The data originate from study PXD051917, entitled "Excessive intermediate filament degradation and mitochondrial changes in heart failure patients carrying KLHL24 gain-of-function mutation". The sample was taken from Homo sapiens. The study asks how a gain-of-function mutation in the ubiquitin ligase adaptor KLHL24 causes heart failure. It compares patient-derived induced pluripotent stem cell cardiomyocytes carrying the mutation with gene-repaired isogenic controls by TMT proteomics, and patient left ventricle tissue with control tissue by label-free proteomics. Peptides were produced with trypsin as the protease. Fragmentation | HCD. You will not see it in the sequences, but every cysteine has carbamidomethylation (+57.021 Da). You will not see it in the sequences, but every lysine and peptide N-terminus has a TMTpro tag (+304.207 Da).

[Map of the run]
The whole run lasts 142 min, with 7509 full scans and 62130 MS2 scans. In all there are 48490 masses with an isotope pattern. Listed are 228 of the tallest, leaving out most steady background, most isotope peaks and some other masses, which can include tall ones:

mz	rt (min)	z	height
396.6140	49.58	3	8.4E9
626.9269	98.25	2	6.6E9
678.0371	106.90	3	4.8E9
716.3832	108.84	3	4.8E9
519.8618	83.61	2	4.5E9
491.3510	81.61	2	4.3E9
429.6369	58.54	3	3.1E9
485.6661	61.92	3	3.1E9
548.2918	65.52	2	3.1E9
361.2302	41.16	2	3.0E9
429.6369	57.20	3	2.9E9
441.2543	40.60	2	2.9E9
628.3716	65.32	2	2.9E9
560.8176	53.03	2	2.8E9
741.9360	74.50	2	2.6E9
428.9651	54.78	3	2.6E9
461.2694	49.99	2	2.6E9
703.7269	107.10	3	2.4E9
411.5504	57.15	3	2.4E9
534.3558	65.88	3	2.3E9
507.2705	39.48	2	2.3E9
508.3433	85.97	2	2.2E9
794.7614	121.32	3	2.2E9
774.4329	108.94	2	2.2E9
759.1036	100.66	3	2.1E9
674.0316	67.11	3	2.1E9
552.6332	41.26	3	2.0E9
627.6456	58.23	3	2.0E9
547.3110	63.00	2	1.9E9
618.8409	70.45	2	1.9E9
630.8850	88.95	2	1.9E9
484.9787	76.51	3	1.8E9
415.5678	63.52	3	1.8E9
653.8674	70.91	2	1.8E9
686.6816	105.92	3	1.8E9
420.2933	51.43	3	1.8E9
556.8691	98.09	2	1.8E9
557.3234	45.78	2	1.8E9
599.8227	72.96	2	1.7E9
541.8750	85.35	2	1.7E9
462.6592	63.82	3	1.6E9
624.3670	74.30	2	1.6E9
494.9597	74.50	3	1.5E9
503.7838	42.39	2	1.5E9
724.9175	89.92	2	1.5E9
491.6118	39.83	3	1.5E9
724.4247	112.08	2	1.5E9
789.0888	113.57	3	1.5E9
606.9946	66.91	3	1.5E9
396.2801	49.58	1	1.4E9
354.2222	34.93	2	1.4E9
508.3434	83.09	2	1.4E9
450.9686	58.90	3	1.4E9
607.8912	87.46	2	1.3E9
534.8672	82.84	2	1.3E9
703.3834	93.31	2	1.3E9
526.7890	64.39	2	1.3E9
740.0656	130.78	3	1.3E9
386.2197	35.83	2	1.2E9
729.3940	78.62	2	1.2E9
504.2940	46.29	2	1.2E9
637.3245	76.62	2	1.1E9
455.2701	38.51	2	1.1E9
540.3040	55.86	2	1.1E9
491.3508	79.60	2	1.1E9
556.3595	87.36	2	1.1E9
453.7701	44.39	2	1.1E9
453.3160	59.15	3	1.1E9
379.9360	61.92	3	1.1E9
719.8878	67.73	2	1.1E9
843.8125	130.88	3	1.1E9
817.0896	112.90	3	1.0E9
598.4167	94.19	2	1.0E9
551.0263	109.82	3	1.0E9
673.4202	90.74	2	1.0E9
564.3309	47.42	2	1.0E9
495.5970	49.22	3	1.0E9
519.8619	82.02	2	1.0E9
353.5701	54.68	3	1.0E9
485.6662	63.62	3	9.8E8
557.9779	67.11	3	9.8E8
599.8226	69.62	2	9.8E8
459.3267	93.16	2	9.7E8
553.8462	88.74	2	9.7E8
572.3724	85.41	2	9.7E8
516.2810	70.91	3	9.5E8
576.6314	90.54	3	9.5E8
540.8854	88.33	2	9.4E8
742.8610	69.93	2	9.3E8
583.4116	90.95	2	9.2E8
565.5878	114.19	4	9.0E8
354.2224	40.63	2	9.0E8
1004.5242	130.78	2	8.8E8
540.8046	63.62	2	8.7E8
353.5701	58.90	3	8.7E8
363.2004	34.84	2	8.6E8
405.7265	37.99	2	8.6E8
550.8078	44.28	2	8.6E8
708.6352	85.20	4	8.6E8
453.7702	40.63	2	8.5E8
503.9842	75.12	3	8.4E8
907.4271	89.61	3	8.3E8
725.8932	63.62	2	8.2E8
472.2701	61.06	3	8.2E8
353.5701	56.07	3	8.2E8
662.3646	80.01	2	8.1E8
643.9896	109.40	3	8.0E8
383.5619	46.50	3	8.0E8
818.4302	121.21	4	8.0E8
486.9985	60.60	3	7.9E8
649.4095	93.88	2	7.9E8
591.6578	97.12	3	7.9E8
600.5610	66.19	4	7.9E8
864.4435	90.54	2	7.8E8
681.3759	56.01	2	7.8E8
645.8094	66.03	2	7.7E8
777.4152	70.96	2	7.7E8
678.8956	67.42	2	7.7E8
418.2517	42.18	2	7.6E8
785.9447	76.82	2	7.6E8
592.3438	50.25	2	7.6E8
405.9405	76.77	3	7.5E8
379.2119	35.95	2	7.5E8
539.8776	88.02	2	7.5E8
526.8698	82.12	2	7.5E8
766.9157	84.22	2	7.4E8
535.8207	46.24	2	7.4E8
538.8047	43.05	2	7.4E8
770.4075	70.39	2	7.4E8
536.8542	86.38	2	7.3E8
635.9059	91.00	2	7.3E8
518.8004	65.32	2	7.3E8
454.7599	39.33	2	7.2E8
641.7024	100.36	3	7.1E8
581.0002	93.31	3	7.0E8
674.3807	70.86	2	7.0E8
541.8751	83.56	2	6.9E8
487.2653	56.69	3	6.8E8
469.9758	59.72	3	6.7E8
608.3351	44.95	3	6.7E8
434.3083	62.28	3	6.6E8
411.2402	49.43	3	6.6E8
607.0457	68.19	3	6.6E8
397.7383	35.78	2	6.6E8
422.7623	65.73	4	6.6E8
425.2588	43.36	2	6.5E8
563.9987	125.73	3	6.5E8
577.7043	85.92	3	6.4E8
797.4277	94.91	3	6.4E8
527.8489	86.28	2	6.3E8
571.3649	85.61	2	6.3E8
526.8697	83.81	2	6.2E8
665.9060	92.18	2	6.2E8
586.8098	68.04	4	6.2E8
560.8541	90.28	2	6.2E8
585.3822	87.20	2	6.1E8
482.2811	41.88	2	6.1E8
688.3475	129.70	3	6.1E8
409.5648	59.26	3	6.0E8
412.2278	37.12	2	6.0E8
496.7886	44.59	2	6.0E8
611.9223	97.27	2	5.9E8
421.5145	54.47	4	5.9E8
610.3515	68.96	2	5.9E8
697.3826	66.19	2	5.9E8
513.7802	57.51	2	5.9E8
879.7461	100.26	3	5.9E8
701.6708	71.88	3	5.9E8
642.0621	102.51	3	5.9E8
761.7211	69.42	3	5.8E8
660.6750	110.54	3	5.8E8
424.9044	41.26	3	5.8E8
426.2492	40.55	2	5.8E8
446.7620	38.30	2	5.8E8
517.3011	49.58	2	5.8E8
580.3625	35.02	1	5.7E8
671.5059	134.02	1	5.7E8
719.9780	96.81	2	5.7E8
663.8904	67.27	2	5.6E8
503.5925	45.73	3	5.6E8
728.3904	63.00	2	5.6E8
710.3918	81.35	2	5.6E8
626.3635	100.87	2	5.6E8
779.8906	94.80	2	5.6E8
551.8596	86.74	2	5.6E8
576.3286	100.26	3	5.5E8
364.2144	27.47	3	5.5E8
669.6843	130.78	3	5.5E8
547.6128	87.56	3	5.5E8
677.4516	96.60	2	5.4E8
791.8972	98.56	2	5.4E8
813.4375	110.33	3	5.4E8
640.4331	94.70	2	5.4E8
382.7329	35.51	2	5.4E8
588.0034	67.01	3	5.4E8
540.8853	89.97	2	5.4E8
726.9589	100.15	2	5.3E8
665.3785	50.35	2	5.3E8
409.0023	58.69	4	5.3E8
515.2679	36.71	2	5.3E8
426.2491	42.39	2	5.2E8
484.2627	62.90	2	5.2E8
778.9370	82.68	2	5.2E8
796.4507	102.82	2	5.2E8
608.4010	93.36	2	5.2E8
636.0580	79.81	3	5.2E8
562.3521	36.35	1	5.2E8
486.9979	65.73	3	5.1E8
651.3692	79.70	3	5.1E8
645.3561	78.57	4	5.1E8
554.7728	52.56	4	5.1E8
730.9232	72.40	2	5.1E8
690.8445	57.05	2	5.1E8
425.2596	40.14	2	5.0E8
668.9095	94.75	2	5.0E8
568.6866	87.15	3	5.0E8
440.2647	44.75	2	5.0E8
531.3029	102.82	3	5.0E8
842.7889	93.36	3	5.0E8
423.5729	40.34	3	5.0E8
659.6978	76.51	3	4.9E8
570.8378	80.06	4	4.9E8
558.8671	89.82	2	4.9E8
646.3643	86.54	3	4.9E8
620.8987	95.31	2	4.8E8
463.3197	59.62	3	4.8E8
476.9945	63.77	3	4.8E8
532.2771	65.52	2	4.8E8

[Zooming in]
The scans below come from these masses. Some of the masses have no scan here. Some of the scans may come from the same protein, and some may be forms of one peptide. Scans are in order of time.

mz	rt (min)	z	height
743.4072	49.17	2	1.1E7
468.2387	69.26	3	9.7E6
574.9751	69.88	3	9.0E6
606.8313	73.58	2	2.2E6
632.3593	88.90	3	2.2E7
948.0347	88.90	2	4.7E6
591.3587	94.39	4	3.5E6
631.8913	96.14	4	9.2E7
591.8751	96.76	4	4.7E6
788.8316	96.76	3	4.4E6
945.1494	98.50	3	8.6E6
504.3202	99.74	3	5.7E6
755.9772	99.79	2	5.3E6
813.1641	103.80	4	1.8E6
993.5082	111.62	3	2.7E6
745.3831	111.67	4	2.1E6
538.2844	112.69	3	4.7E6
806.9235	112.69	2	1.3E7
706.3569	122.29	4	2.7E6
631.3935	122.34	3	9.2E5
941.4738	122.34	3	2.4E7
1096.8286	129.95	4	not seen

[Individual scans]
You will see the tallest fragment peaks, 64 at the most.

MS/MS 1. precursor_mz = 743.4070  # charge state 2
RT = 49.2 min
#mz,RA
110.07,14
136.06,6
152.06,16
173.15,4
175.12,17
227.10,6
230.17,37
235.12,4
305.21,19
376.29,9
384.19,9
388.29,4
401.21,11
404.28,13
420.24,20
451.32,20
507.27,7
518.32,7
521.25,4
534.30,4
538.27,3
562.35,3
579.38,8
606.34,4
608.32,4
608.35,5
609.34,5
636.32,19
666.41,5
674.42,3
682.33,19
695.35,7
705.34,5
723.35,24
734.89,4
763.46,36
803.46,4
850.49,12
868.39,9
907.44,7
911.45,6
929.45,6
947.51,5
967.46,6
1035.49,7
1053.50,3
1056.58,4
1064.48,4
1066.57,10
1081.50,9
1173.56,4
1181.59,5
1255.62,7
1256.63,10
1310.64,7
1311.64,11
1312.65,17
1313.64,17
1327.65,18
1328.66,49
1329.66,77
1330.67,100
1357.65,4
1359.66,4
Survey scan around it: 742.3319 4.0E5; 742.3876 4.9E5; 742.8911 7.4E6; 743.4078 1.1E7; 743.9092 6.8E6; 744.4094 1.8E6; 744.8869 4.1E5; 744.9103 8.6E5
Ion assignments:
451.32	y1+ +K
579.38	y2+ +Q
666.41	y3+ +S
763.46	y4+ +P
850.49	y5+ +S
1066.57	y7+ +SE
420.24	b1+ +D
507.27	b2+ +S
636.32	b3+ +E
723.35	b4+ +S
907.44	b6+ +PS
1035.49	b7+ +Q
562.35	y2-NH3+
705.34	b4-H2O+
608.32	a3+
695.35	a4+
734.89	prec-NH3++
305.21	whole tag
Assignment: DSESPSQK
Match confidence: 99%
Lower-ranked matches: nothing close
Apparently also in the isolation window: VNVGEGSHPER (2+, m/z 742.89): y1+ 175.12, y3+ 401.21, b2+ 518.32, y4+ 538.27, b4+ 674.42, y6+ 682.33, b5+ 803.46, y8+ 868.39, b7+ 947.51, y9+ 967.46, y10+ 1081.50

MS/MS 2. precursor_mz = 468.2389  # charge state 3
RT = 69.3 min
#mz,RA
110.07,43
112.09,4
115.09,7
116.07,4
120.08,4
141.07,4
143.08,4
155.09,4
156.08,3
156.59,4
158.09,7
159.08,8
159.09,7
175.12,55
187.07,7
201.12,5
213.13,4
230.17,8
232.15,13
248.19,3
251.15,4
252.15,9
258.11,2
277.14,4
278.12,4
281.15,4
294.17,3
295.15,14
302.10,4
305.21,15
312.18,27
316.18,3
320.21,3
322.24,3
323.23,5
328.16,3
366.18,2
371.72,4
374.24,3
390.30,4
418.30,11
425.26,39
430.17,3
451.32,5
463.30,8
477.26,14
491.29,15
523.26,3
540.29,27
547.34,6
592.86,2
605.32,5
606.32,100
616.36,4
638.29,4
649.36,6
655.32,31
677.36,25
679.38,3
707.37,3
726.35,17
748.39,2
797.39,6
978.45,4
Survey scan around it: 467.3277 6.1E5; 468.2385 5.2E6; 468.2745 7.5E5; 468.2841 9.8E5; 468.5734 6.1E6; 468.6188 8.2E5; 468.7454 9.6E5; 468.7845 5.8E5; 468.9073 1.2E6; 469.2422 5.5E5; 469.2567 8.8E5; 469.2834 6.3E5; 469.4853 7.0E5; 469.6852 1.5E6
Ion assignments:
175.12	y1+ +R
312.18	y2+ +H
156.59	y2++
425.26	y3+ +I
213.13	y3++
540.29	y4+ +D
655.32	y5+ +D
328.16	y5++
726.35	y6+ +A
797.39	y7+ +A
491.29	b1+ +W
606.32	b2+ +D
677.36	b3+ +A
748.39	b4+ +A
978.45	b6+ +DD
158.09	y1-NH3+
294.17	y2-H2O+
295.15	y2-NH3+
523.26	y4-NH3+
638.29	y5-NH3+
463.30	a1+
649.36	a3+
115.09	internal-AA-CO
143.08	internal-AA
159.08	internal-DA-CO
187.07	internal-DA
251.15	internal-IH
258.11	internal-DAA
302.10	internal-ADD
366.18	internal-DIH
110.07	Imm-H
112.09	Imm-R-NH3
159.09	Imm-W
305.21	whole tag
Assignment: WDAADDIHR
Match confidence: 99%
Lower-ranked matches: nothing close

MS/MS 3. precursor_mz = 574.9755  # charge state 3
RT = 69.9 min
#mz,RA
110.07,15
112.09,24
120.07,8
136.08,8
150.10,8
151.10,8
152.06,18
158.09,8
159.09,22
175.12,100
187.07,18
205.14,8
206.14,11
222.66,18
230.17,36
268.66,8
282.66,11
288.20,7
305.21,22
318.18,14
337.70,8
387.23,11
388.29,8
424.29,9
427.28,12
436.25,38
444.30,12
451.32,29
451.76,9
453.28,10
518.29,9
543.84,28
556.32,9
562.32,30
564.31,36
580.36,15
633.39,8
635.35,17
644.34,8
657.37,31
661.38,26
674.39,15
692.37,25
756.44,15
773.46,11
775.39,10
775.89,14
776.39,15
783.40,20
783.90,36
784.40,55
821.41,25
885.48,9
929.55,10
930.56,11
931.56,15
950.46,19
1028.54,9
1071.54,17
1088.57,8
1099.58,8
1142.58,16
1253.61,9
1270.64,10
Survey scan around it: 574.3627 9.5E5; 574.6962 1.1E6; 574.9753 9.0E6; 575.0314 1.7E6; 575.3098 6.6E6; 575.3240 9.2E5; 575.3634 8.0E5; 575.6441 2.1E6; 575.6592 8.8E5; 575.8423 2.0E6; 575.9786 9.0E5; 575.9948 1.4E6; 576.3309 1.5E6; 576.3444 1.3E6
Ion assignments:
175.12	y1+ +R
444.30	y3+ +LR
222.66	y3++
674.39	y5+ +TE
337.70	y5++
773.46	y6+ +V
387.23	y6++
451.76	y7++ +E
1088.57	y9+ +GE
644.34	y11++ +QA
436.25	b1+ +M
564.31	b2+ +Q
635.35	b3+ +A
692.37	b4+ +G
821.41	b5+ +E
950.46	b6+ +E
158.09	y1-NH3+
427.28	y3-NH3+
556.32	y4-NH3+
657.37	y5-NH3+
756.44	y6-NH3+
885.48	y7-NH3+
1071.54	y9-NH3+
1142.58	y10-NH3+
1270.64	y11-NH3+
187.07	internal-GE
112.09	Imm-R-NH3
305.21	whole tag
Assignment: MQAGEEVTELRR
Match confidence: 99%
Lower-ranked matches: nothing close

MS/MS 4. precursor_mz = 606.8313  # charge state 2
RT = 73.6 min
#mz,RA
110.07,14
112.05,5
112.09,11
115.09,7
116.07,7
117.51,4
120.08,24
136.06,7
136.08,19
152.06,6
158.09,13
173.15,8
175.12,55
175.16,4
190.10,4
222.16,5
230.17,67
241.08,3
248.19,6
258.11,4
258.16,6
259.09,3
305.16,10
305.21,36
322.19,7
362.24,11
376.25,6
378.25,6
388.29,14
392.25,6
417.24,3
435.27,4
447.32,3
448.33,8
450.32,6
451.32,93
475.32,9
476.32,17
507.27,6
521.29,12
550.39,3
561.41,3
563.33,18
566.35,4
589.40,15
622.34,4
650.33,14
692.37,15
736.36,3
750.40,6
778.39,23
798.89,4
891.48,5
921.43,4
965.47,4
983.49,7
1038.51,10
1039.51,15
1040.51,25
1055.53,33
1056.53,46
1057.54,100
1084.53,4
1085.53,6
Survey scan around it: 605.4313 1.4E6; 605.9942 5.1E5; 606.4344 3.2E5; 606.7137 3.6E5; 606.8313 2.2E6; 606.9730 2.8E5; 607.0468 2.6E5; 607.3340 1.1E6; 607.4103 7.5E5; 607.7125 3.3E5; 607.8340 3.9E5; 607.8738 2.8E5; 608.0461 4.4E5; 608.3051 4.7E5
Ion assignments:
175.12	y1+ +R
322.19	y2+ +F
435.27	y3+ +L
563.33	y4+ +Q
692.37	y5+ +E
392.25	b1+ +S
521.29	b2+ +E
650.33	b3+ +E
778.39	b4+ +Q
891.48	b5+ +L
158.09	y1-NH3+
305.16	y2-NH3+
622.34	a3+
750.40	a4+
112.09	Imm-R-NH3
120.08	Imm-F
305.21	whole tag
Assignment: SEEQLFR
Match confidence: 99%
Lower-ranked matches: nothing close

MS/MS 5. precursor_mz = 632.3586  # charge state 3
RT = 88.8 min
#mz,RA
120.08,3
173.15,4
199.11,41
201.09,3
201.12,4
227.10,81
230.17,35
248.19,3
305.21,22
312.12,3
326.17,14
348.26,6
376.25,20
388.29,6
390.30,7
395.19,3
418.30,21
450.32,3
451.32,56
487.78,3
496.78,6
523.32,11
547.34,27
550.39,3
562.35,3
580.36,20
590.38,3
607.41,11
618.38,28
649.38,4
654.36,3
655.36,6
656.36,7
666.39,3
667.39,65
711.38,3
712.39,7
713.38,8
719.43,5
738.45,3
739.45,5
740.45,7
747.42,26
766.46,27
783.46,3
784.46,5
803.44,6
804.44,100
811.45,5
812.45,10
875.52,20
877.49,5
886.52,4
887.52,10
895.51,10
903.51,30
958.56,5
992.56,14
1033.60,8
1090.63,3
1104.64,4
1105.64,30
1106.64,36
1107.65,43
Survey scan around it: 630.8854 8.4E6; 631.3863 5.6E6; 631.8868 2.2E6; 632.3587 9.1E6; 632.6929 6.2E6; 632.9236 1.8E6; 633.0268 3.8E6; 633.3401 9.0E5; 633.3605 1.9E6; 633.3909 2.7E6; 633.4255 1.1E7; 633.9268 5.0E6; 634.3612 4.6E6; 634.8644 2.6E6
Ion assignments:
451.32	y1+ +K
580.36	y2+ +E
667.39	y3+ +S
766.46	y4+ +V
895.51	y5+ +E
992.56	y6+ +P
496.78	y6++
418.30	b1+ +L
547.34	b2+ +E
618.38	b3+ +A
747.42	b4+ +E
804.44	b5+ +G
903.51	b6+ +V
562.35	y2-H2O+
649.38	y3-H2O+
877.49	y5-H2O+
487.78	y6-H2O++
390.30	a1+
590.38	a3+
719.43	a4+
875.52	a6+
199.11	internal-PE-CO
201.09	internal-EA
227.10	internal-PE
326.17	internal-VPE
305.21	whole tag
Assignment: LEAEGVPEVSEK
Match confidence: 99%
Lower-ranked matches: nothing close

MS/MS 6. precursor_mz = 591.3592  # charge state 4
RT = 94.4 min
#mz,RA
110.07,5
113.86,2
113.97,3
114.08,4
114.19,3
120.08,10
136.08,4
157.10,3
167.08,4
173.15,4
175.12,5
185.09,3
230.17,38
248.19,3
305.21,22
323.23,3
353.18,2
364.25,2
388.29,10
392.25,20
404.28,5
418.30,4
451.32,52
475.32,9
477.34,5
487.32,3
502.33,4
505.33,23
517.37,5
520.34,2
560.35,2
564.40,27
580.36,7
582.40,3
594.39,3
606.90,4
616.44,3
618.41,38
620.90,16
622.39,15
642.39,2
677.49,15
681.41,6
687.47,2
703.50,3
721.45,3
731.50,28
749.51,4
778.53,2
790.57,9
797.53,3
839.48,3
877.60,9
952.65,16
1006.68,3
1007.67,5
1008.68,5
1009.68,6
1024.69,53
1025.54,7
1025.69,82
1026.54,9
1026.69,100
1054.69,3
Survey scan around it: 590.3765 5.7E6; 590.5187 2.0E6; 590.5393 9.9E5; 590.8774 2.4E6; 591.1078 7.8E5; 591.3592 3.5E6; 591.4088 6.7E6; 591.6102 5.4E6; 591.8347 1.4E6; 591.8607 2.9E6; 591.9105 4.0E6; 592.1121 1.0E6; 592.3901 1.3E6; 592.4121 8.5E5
Ion assignments:
451.32	y1+ +K
580.36	y2+ +E
681.41	y3+ +T
839.48	y5+ +SA
418.30	b1+ +L
475.32	b2+ +G
622.39	b3+ +F
721.45	b4+ +V
620.90	b6++ +SK
594.39	a3+
120.08	Imm-F
305.21	whole tag
Assignment: LGFVSKPSVSATEK
Match confidence: 99%
Lower-ranked matches: nothing close

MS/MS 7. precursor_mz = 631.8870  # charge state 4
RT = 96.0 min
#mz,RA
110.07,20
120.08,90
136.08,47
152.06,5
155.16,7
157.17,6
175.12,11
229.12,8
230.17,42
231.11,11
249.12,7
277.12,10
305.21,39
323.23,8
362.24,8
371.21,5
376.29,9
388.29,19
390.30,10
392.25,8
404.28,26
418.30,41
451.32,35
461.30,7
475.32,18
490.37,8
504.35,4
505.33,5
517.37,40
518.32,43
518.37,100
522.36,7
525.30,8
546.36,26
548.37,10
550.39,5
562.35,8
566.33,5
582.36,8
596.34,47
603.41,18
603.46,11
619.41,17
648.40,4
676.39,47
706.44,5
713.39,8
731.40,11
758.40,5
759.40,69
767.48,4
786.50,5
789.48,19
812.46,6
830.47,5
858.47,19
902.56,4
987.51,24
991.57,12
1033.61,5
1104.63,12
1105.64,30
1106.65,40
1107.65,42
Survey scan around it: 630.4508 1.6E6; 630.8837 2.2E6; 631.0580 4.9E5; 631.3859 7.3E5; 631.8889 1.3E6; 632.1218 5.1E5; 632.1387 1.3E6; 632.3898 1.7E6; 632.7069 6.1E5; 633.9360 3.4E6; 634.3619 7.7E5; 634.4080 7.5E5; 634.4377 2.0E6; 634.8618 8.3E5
Ion assignments:
451.32	y1+ +K
522.36	y2+ +A
619.41	y3+ +P
706.44	y4+ +S
991.57	y7+ +PTS
392.25	b1+ +S
505.33	b2+ +L
562.35	b3+ +G
676.39	b4+ +N
789.48	b5+ +I
902.56	b6+ +L
767.48	b9++ +QAK
504.35	y2-H2O+
648.40	a4+
305.21	whole tag
Assignment: SLGNILQAKPTSSPAK
Match confidence: 90%
Lower-ranked matches: nothing close

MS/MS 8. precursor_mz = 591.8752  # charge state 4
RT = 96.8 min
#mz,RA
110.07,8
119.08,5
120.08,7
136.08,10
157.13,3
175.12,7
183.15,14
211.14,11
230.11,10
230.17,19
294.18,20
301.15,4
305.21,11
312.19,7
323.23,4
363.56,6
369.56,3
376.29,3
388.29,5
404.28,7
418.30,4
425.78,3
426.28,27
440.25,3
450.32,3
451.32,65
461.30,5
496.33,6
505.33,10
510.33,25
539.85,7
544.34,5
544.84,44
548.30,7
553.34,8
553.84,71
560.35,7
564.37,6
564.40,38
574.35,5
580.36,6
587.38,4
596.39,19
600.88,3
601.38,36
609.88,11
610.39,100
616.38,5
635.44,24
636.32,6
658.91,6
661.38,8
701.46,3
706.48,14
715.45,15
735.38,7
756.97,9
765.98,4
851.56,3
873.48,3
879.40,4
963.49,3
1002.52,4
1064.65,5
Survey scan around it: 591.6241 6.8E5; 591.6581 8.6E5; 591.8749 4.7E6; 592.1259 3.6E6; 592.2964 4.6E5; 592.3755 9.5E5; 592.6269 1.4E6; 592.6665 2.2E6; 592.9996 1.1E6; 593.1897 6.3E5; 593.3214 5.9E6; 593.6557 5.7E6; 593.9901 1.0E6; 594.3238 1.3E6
Ion assignments:
451.32	y1+ +K
564.40	y2+ +L
635.44	y3+ +A
706.48	y4+ +A
851.56	b2+ +KN
426.28	b2++
510.33	b4++ +PA
553.84	b5++ +S
610.39	b6++ +L
658.91	b7++ +P
715.45	b8++ +L
765.98	b9++ +T
544.84	b5-H2O++
601.38	b6-H2O++
756.97	b9-H2O++
183.15	internal-LP-CO
211.14	internal-LP
230.11	internal-TQ
294.18	internal-PLT-H2O
301.15	internal-TQA
312.19	internal-PLT
440.25	internal-PLTQ
305.21	whole tag
Assignment: KNPASLPLTQAALK
Match confidence: 99%
Lower-ranked matches: nothing close
Apparently also in the isolation window: ENLLEEQGSIALR (3+, m/z 592.67): y1+ 175.12, b2+ 548.30, y6+ 616.38, b3+ 661.38, y8+ 873.48, y9+ 1002.52

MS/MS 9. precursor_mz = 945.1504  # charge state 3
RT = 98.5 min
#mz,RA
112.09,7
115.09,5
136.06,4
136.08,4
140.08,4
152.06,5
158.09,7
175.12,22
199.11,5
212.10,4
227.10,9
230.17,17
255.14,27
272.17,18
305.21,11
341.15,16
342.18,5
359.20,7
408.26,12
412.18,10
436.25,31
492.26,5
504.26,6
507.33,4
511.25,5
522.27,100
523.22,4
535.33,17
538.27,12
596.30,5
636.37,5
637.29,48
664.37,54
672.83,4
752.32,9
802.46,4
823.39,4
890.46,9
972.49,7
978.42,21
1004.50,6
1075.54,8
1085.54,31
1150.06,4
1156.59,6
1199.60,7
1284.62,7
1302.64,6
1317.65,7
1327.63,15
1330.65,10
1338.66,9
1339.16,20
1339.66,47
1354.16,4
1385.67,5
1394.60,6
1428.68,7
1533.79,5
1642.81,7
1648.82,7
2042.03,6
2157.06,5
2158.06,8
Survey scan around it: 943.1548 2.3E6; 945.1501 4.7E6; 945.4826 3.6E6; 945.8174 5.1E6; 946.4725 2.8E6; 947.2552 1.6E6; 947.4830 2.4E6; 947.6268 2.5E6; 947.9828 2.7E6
Ion assignments:
175.12	y1+ +R
272.17	y2+ +P
359.20	y3+ +S
522.27	y4+ +Y
637.29	y5+ +D
752.32	y6+ +D
978.42	y8+ +PE
672.83	y11++ +PLR
972.49	y17++
1085.54	y19++ +PE
1150.06	y20++ +E
1199.60	y21++ +V
436.25	b1+ +M
535.33	b2+ +V
664.37	b3+ +E
890.46	b5+ +PE
1004.50	b6+ +N
1075.54	b7+ +A
1156.59	b18++
158.09	y1-NH3+
255.14	y2-NH3+
342.18	y3-NH3+
504.26	y4-H2O+
1327.63	y11-NH3+
1428.68	y12-NH3+
1642.81	y14-NH3+
408.26	a1+
507.33	a2+
636.37	a3+
199.11	internal-TP
227.10	internal-EP
341.15	internal-PEN
412.18	internal-PENA
511.25	internal-PENAV
112.09	Imm-R-NH3
136.08	Imm-Y
305.21	whole tag
Assignment: MVEPENAVTITPLRPEDDYSPR
Match confidence: 99%
Lower-ranked matches: nothing close

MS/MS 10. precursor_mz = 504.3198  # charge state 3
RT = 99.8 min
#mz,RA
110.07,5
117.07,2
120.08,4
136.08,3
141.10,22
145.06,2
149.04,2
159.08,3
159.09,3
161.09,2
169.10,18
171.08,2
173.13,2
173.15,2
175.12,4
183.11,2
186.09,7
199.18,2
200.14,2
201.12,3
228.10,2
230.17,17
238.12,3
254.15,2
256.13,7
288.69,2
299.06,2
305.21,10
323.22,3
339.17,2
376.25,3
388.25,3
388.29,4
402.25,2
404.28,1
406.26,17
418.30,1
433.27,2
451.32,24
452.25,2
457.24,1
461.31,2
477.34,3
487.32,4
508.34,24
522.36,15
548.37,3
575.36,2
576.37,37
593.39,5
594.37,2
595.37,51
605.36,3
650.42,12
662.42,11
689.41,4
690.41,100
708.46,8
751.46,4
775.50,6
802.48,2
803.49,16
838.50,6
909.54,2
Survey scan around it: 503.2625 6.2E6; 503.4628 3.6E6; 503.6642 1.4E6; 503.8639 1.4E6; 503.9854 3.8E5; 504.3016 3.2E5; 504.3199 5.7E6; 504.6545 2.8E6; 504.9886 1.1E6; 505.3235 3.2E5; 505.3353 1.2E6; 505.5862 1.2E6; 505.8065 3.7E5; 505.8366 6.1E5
Ion assignments:
451.32	y1+ +K
508.34	y2+ +G
595.37	y3+ +S
708.46	y4+ +L
406.26	b1+ +T
576.37	b3+ +VA
690.41	b4+ +N
803.49	b5+ +L
487.32	b2-H2O+
477.34	a2+
548.37	a3+
662.42	a4+
775.50	a5+
117.07	internal-SG-CO
145.06	internal-SG
173.13	internal-LS-CO
183.11	internal-LS-H2O
186.09	internal-AN
201.12	internal-LS
305.21	whole tag
Assignment: TVANLLSGK
Match confidence: 99%
Lower-ranked matches: nothing close

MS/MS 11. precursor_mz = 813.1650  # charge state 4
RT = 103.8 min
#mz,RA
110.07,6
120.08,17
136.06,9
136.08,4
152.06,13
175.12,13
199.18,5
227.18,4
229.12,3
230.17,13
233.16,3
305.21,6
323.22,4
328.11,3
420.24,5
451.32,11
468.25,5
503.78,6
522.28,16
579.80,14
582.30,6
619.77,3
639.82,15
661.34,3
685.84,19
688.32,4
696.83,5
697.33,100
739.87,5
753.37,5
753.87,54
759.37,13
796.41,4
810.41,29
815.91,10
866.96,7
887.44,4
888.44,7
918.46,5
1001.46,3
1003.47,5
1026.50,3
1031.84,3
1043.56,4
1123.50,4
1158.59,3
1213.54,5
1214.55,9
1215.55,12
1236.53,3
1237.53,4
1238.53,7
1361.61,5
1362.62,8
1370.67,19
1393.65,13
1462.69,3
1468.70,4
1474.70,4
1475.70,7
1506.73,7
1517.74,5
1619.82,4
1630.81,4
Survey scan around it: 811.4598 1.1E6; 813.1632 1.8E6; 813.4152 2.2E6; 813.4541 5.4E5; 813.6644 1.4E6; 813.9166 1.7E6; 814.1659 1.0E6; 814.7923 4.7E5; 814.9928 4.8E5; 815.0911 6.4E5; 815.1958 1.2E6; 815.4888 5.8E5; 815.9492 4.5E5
Ion assignments:
175.12	y1+ +R
1043.56	y5+
522.28	y5++
1158.59	y6+ +D
579.80	y6++
1370.67	y8+ +PD
685.84	y8++
1517.74	y9+ +F
759.37	y9++
1630.81	y10+ +I
815.91	y10++
420.24	b1+ +D
468.25	b6++
582.30	b8++ +VE
639.82	b9++ +D
1393.65	b10+ +D
697.33	b10++
1506.73	b11+ +L
753.87	b11++
1619.82	b12+ +I
810.41	b12++
866.96	b13++ +I
918.46	b6-NH3+
688.32	b10-H2O++
199.18	internal-LI-CO
227.18	internal-LI
229.12	internal-VE
328.11	internal-PDD
120.08	Imm-F
305.21	whole tag
Assignment: DRTSGNVEDDLIIFPDDCEFKR
Match confidence: 99%
Lower-ranked matches: nothing close

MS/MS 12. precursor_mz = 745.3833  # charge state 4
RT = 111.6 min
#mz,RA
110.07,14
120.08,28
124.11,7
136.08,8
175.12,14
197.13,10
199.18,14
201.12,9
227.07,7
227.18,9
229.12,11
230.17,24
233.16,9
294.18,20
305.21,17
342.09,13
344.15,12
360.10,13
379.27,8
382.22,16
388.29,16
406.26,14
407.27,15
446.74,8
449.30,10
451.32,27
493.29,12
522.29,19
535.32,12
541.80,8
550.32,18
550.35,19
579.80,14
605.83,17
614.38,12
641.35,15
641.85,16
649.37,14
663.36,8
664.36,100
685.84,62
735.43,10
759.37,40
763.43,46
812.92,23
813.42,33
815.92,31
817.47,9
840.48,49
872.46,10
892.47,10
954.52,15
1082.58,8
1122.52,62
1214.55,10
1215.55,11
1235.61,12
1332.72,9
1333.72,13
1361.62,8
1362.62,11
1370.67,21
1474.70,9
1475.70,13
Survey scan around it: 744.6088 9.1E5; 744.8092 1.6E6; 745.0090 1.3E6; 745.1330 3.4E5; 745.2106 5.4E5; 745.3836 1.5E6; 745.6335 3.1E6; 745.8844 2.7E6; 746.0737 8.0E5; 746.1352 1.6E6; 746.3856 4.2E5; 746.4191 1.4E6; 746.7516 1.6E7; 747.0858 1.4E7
Against scan 11, this peptide measures about 271.13 Da lighter. Shared peaks include that scan's y1+, y5++, y6++, y8+, y8++, y9++ and y10++. Moved by the same mass: scan 11's b10+ to 1122.52 (b8+ here), b11+ to 1235.61 (b9+ here).
Ion assignments:
175.12	y1+ +R
522.29	y5++
579.80	y6++ +D
1370.67	y8+ +PD
685.84	y8++
759.37	y9++ +F
815.92	y10++ +I
872.46	y11++ +I
406.26	b1+ +T
493.29	b2+ +S
550.32	b3+ +G
664.36	b4+ +N
763.43	b5+ +V
892.47	b6+ +E
1122.52	b8+ +DD
1235.61	b9+ +L
735.43	a5+
199.18	internal-LI-CO
201.12	internal-VE-CO
227.18	internal-LI
229.12	internal-VE
342.09	internal-EDD-H2O
344.15	internal-VED
360.10	internal-EDD
120.08	Imm-F
305.21	whole tag
Assignment: TSGNVEDDLIIFPDDCEFKR
Match confidence: 99%
Lower-ranked matches: nothing close

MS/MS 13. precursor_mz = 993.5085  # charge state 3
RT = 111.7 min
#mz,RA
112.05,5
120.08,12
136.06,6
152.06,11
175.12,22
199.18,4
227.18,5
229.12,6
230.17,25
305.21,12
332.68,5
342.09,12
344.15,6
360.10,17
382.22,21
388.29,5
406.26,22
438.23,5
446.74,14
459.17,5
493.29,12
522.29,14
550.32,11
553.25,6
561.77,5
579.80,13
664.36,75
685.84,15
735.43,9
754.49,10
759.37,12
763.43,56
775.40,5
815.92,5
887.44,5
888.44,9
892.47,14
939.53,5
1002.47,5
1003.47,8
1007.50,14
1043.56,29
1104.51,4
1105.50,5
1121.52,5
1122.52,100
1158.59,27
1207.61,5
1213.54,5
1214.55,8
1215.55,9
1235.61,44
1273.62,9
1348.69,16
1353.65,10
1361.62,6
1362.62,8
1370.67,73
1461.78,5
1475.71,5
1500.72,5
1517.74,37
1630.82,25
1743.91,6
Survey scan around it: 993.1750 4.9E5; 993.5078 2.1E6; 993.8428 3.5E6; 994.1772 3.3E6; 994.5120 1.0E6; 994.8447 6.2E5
The same neutral mass as scan 12, in a different charge state and at about the same time. Shared peaks include that scan's b9+, y1+, y5++, y6++, y8+, y8++, y9++ and y10++.
Ion assignments:
175.12	y1+ +R
754.49	y3+ +FK
1043.56	y5+ +CE
522.29	y5++
1158.59	y6+ +D
579.80	y6++
1273.62	y7+ +D
1370.67	y8+ +P
685.84	y8++
1517.74	y9+ +F
759.37	y9++
1630.82	y10+ +I
815.92	y10++
1743.91	y11+ +I
406.26	b1+ +T
493.29	b2+ +S
550.32	b3+ +G
664.36	b4+ +N
763.43	b5+ +V
892.47	b6+ +E
1007.50	b7+ +D
1122.52	b8+ +D
1235.61	b9+ +L
1348.69	b10+ +I
1461.78	b11+ +I
1353.65	y8-NH3+
1500.72	y9-NH3+
1104.51	b8-H2O+
1105.50	b8-NH3+
735.43	a5+
1207.61	a9+
199.18	internal-LI-CO
227.18	internal-LI
229.12	internal-VE
342.09	internal-EDD-H2O
344.15	internal-VED
360.10	internal-EDD
459.17	internal-VEDD
120.08	Imm-F
305.21	whole tag
Assignment: TSGNVEDDLIIFPDDCEFKR
Match confidence: 99%
Lower-ranked matches: nothing close

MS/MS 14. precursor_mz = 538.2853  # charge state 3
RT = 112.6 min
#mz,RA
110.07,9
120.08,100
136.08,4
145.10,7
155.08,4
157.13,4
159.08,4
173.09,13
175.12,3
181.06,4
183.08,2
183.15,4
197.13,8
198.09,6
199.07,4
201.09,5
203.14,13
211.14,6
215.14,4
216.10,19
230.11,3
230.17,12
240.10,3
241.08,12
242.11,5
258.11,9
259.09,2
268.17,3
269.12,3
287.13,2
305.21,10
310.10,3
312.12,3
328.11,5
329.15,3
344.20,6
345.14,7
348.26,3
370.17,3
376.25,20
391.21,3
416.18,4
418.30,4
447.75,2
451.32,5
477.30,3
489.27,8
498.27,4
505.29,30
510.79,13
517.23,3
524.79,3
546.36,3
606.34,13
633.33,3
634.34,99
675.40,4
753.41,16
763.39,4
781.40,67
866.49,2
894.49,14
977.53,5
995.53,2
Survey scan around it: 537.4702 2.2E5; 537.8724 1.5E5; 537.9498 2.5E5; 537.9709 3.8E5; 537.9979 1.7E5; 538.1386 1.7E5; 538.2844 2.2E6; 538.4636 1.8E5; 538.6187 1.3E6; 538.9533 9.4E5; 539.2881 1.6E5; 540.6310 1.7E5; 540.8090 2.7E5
Ion assignments:
203.14	y2+ +AL
376.25	b1+ +A
505.29	b2+ +E
634.34	b3+ +E
781.40	b4+ +F
894.49	b5+ +L
995.53	b6+ +T
763.39	b4-H2O+
977.53	b6-H2O+
348.26	a1+
477.30	a2+
606.34	a3+
753.41	a4+
866.49	a5+
145.10	internal-TA-CO
155.08	internal-TA-H2O
159.08	internal-AS
173.09	internal-TA
183.08	internal-EA-H2O
197.13	internal-LT-H2O
198.09	internal-SQ-H2O
201.09	internal-EA
215.14	internal-LT
216.10	internal-SQ
230.11	internal-QE-CO
240.10	internal-QE-H2O
241.08	internal-EE-H2O
258.11	internal-QE
259.09	internal-EE
269.12	internal-ASQ-H2O
287.13	internal-ASQ
329.15	internal-QEA
345.14	internal-SQE
416.18	internal-ASQE
120.08	Imm-F
305.21	whole tag
Assignment: AEEFLTASQEAL
Match confidence: 99%
Lower-ranked matches: nothing close

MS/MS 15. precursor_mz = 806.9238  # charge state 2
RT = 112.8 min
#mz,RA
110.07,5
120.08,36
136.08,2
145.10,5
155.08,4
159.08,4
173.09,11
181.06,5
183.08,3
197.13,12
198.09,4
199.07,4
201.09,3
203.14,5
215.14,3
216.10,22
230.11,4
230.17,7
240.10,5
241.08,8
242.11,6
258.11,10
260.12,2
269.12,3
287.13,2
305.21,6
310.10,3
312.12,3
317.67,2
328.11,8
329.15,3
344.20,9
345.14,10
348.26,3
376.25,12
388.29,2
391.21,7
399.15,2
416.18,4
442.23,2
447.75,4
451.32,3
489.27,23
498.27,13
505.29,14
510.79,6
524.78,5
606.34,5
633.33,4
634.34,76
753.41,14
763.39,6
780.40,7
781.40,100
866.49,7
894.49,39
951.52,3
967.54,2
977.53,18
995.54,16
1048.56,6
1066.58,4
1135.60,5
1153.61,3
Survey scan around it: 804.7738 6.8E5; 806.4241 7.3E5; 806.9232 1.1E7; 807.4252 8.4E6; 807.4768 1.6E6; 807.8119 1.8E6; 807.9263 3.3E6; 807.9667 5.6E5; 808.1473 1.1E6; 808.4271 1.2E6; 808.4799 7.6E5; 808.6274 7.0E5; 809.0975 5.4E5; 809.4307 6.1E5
The same neutral mass as scan 14, in a different charge state and at about the same time. Recurring here: scan 14's b1+, b2+, b3+, b4+, b5+, b6+ and y2+.
Ion assignments:
203.14	y2+ +AL
376.25	b1+ +A
505.29	b2+ +E
634.34	b3+ +E
781.40	b4+ +F
894.49	b5+ +L
995.54	b6+ +T
1066.58	b7+ +A
1153.61	b8+ +S
442.23	y4-H2O+
763.39	b4-H2O+
977.53	b6-H2O+
1048.56	b7-H2O+
1135.60	b8-H2O+
348.26	a1+
606.34	a3+
753.41	a4+
866.49	a5+
967.54	a6+
145.10	internal-TA-CO
155.08	internal-TA-H2O
159.08	internal-AS
173.09	internal-TA
183.08	internal-EA-H2O
197.13	internal-LT-H2O
198.09	internal-SQ-H2O
201.09	internal-EA
215.14	internal-LT
216.10	internal-SQ
230.11	internal-QE-CO
240.10	internal-QE-H2O
242.11	internal-TAS-H2O
258.11	internal-QE
260.12	internal-TAS
269.12	internal-ASQ-H2O
287.13	internal-ASQ
329.15	internal-QEA
345.14	internal-SQE
416.18	internal-ASQE
120.08	Imm-F
305.21	whole tag
Assignment: AEEFLTASQEAL
Match confidence: 99%
Lower-ranked matches: nothing close

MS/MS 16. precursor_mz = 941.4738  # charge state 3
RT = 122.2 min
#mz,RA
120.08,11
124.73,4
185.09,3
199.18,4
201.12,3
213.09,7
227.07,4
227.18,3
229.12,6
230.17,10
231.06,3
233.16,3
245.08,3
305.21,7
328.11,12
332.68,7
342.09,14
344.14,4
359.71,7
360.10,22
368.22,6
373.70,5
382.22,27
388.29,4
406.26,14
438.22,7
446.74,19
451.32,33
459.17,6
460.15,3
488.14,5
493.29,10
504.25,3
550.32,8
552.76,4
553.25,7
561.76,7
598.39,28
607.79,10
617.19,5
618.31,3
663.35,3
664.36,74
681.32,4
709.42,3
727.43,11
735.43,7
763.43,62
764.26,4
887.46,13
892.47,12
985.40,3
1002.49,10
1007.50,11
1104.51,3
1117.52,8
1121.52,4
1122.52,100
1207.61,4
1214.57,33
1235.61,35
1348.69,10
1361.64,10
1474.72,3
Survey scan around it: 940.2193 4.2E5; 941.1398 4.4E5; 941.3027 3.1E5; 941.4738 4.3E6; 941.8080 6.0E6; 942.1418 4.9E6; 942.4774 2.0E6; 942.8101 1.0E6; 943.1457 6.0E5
Against scan 13, this peptide measures about 156.10 Da lighter. Recurring here: scan 13's b3+, b4+, b5+, b6+, b7+, b8+, b9+ and b10+. Shifted by that mass: that scan's y3+ to 598.39 (y2+ here), y5+ to 887.46 (y4+ here), y6+ to 1002.49 (y5+ here), y7+ to 1117.52 (y6+ here), y8+ to 1214.57 (y7+ here).
Ion assignments:
451.32	y1+ +K
598.39	y2+ +F
727.43	y3+ +E
887.46	y4+ +C
1002.49	y5+ +D
1117.52	y6+ +D
1214.57	y7+ +P
607.79	y7++
1361.64	y8+ +F
681.32	y8++
1474.72	y9+ +I
406.26	b1+ +T
493.29	b2+ +S
550.32	b3+ +G
664.36	b4+ +N
763.43	b5+ +V
892.47	b6+ +E
1007.50	b7+ +D
1122.52	b8+ +D
1235.61	b9+ +L
1348.69	b10+ +I
709.42	y3-H2O+
1104.51	b8-H2O+
735.43	a5+
1207.61	a9+
185.09	internal-PD-CO
199.18	internal-LI-CO
201.12	internal-VE-CO
213.09	internal-PD
227.07	internal-ED-H2O
227.18	internal-LI
229.12	internal-VE
231.06	internal-DD
245.08	internal-ED
328.11	internal-PDD
342.09	internal-EDD-H2O
344.14	internal-VED
360.10	internal-EDD
459.17	internal-VEDD
488.14	internal-PDDC
617.19	internal-PDDCE
764.26	internal-PDDCEF
120.08	Imm-F
305.21	whole tag
Assignment: TSGNVEDDLIIFPDDCEFK
Match confidence: 99%
Lower-ranked matches: nothing close

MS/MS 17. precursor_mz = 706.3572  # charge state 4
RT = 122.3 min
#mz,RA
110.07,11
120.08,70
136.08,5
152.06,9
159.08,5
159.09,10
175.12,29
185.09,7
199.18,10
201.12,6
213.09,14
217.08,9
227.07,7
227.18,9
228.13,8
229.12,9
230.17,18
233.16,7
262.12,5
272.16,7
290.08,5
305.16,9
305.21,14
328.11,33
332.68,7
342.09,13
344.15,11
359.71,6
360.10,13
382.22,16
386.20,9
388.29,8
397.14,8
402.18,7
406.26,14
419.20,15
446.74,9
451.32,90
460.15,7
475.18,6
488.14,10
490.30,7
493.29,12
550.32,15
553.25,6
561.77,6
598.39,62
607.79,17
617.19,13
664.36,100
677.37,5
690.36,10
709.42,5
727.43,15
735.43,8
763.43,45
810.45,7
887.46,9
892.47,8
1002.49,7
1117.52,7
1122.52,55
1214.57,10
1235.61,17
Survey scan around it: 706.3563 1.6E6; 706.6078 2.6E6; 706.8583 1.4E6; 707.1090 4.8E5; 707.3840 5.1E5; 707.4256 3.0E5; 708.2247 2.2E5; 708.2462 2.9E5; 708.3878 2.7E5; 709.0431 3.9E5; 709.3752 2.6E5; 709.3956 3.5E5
Same neutral mass as scan 16, at another charge and at about the same time. Recurring here: scan 16's y1+, y2+, y3+, y4+, y5+, y6+, y7+ and y7++.
Ion assignments:
451.32	y1+ +K
598.39	y2+ +F
727.43	y3+ +E
887.46	y4+ +C
1002.49	y5+ +D
1117.52	y6+ +D
1214.57	y7+ +P
607.79	y7++
406.26	b1+ +T
493.29	b2+ +S
550.32	b3+ +G
664.36	b4+ +N
763.43	b5+ +V
892.47	b6+ +E
1122.52	b8+ +DD
1235.61	b9+ +L
709.42	y3-H2O+
735.43	a5+
185.09	internal-PD-CO
199.18	internal-LI-CO
201.12	internal-VE-CO
213.09	internal-PD
227.18	internal-LI
229.12	internal-VE
290.08	internal-CE
328.11	internal-PDD
342.09	internal-EDD-H2O
344.15	internal-VED
360.10	internal-EDD
475.18	internal-FPDD
488.14	internal-PDDC
617.19	internal-PDDCE
120.08	Imm-F
305.21	whole tag
Assignment: TSGNVEDDLIIFPDDCEFK
Match confidence: 99%
Lower-ranked matches: nothing close

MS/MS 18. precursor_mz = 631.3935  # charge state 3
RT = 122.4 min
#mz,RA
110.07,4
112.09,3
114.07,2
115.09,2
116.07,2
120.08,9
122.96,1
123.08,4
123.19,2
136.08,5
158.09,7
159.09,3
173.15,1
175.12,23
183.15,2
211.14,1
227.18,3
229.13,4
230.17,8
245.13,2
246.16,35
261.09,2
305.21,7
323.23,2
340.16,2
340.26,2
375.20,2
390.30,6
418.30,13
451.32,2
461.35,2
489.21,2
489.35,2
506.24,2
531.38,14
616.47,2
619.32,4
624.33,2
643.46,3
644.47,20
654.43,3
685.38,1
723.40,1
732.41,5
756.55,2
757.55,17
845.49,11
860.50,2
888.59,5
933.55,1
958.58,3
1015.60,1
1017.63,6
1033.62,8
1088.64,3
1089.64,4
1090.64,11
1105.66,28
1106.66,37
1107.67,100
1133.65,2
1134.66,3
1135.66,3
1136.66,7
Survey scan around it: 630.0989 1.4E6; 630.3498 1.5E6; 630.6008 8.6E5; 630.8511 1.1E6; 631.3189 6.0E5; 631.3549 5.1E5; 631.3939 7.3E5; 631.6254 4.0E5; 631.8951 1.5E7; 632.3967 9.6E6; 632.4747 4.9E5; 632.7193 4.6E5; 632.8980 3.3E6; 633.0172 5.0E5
Ion assignments: no assignments
Assignment: unassigned
Some peaks fit a peptide that may have been co-isolated: LLILMEAR (2+, m/z 631.90): y1+ 175.12, y2+ 246.16, y3+ 375.20, y4+ 506.24, b2+ 531.38, y5+ 619.32, b3+ 644.47, y6+ 732.41, b4+ 757.55, y7+ 845.49, b5+ 888.59, b6+ 1017.63

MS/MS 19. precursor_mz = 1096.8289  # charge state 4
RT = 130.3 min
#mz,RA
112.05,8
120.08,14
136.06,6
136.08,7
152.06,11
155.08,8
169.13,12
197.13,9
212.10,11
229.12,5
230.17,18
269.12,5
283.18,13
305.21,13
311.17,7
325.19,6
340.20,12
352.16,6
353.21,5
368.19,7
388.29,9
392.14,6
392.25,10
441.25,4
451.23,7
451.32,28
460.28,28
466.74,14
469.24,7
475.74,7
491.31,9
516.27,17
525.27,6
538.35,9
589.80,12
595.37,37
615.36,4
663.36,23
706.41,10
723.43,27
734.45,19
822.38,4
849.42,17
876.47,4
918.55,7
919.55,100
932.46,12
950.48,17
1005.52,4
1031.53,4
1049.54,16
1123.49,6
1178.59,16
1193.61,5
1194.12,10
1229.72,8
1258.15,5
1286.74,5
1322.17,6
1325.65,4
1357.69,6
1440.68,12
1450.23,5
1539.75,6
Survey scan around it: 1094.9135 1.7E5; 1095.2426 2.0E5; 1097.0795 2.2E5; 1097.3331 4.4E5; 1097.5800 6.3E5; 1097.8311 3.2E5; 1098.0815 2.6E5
Ion assignments: no assignments
Assignment: no peptide assigned

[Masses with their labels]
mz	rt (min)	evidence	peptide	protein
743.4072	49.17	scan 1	DSESPSQK	TCOF1
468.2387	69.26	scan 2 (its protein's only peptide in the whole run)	WDAADDIHR	SRA1 (rests on one peptide)
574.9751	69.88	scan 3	MQAGEEVTELRR	RBM26
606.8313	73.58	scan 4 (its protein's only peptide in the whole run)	SEEQLFR	TMTC4 (rests on one peptide)
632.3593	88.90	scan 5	LEAEGVPEVSEK	GLRX3
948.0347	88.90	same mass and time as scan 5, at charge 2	LEAEGVPEVSEK	GLRX3
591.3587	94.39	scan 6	LGFVSKPSVSATEK	RBM26
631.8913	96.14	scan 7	SLGNILQAKPTSSPAK	TCOF1
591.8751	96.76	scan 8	KNPASLPLTQAALK	TCOF1
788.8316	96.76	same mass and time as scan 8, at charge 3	KNPASLPLTQAALK	TCOF1
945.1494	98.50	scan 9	MVEPENAVTITPLRPEDDYSPR	SCRIB
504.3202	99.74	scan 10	TVANLLSGK	TCOF1
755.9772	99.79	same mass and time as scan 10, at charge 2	TVANLLSGK	TCOF1
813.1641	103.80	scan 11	DRTSGNVEDDLIIFPDDCEFKR	ADRM1
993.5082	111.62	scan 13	TSGNVEDDLIIFPDDCEFKR	ADRM1
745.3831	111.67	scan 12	TSGNVEDDLIIFPDDCEFKR	ADRM1
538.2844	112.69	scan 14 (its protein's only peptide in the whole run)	AEEFLTASQEAL	PPP2R5D (rests on one peptide)
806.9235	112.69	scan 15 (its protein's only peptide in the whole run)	AEEFLTASQEAL	PPP2R5D (rests on one peptide)
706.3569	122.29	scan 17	TSGNVEDDLIIFPDDCEFK	ADRM1
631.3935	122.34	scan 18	unknown	-
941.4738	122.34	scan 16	TSGNVEDDLIIFPDDCEFK	ADRM1
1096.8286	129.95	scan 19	unknown	-

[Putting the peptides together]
- Scans 1, 7, 8 and 10: 4 peptides of Treacle protein (TCOF1, Q13428). These scans cover residues 147-155, 571-586, 1065-1078 and 1468-1475 of its 1488 residues.
- Scans 3 and 6: 2 peptides of RNA-binding protein 26 (RBM26, Q5T8P6). These scans cover residues 673-686 and 825-836 of its 1007 residues.
- Scans 11, 12, 13, 16 and 17: 3 peptides of Proteasomal ubiquitin receptor ADRM1 (ADRM1, Q16186). These scans cover residues 63-84 of its 407 residues.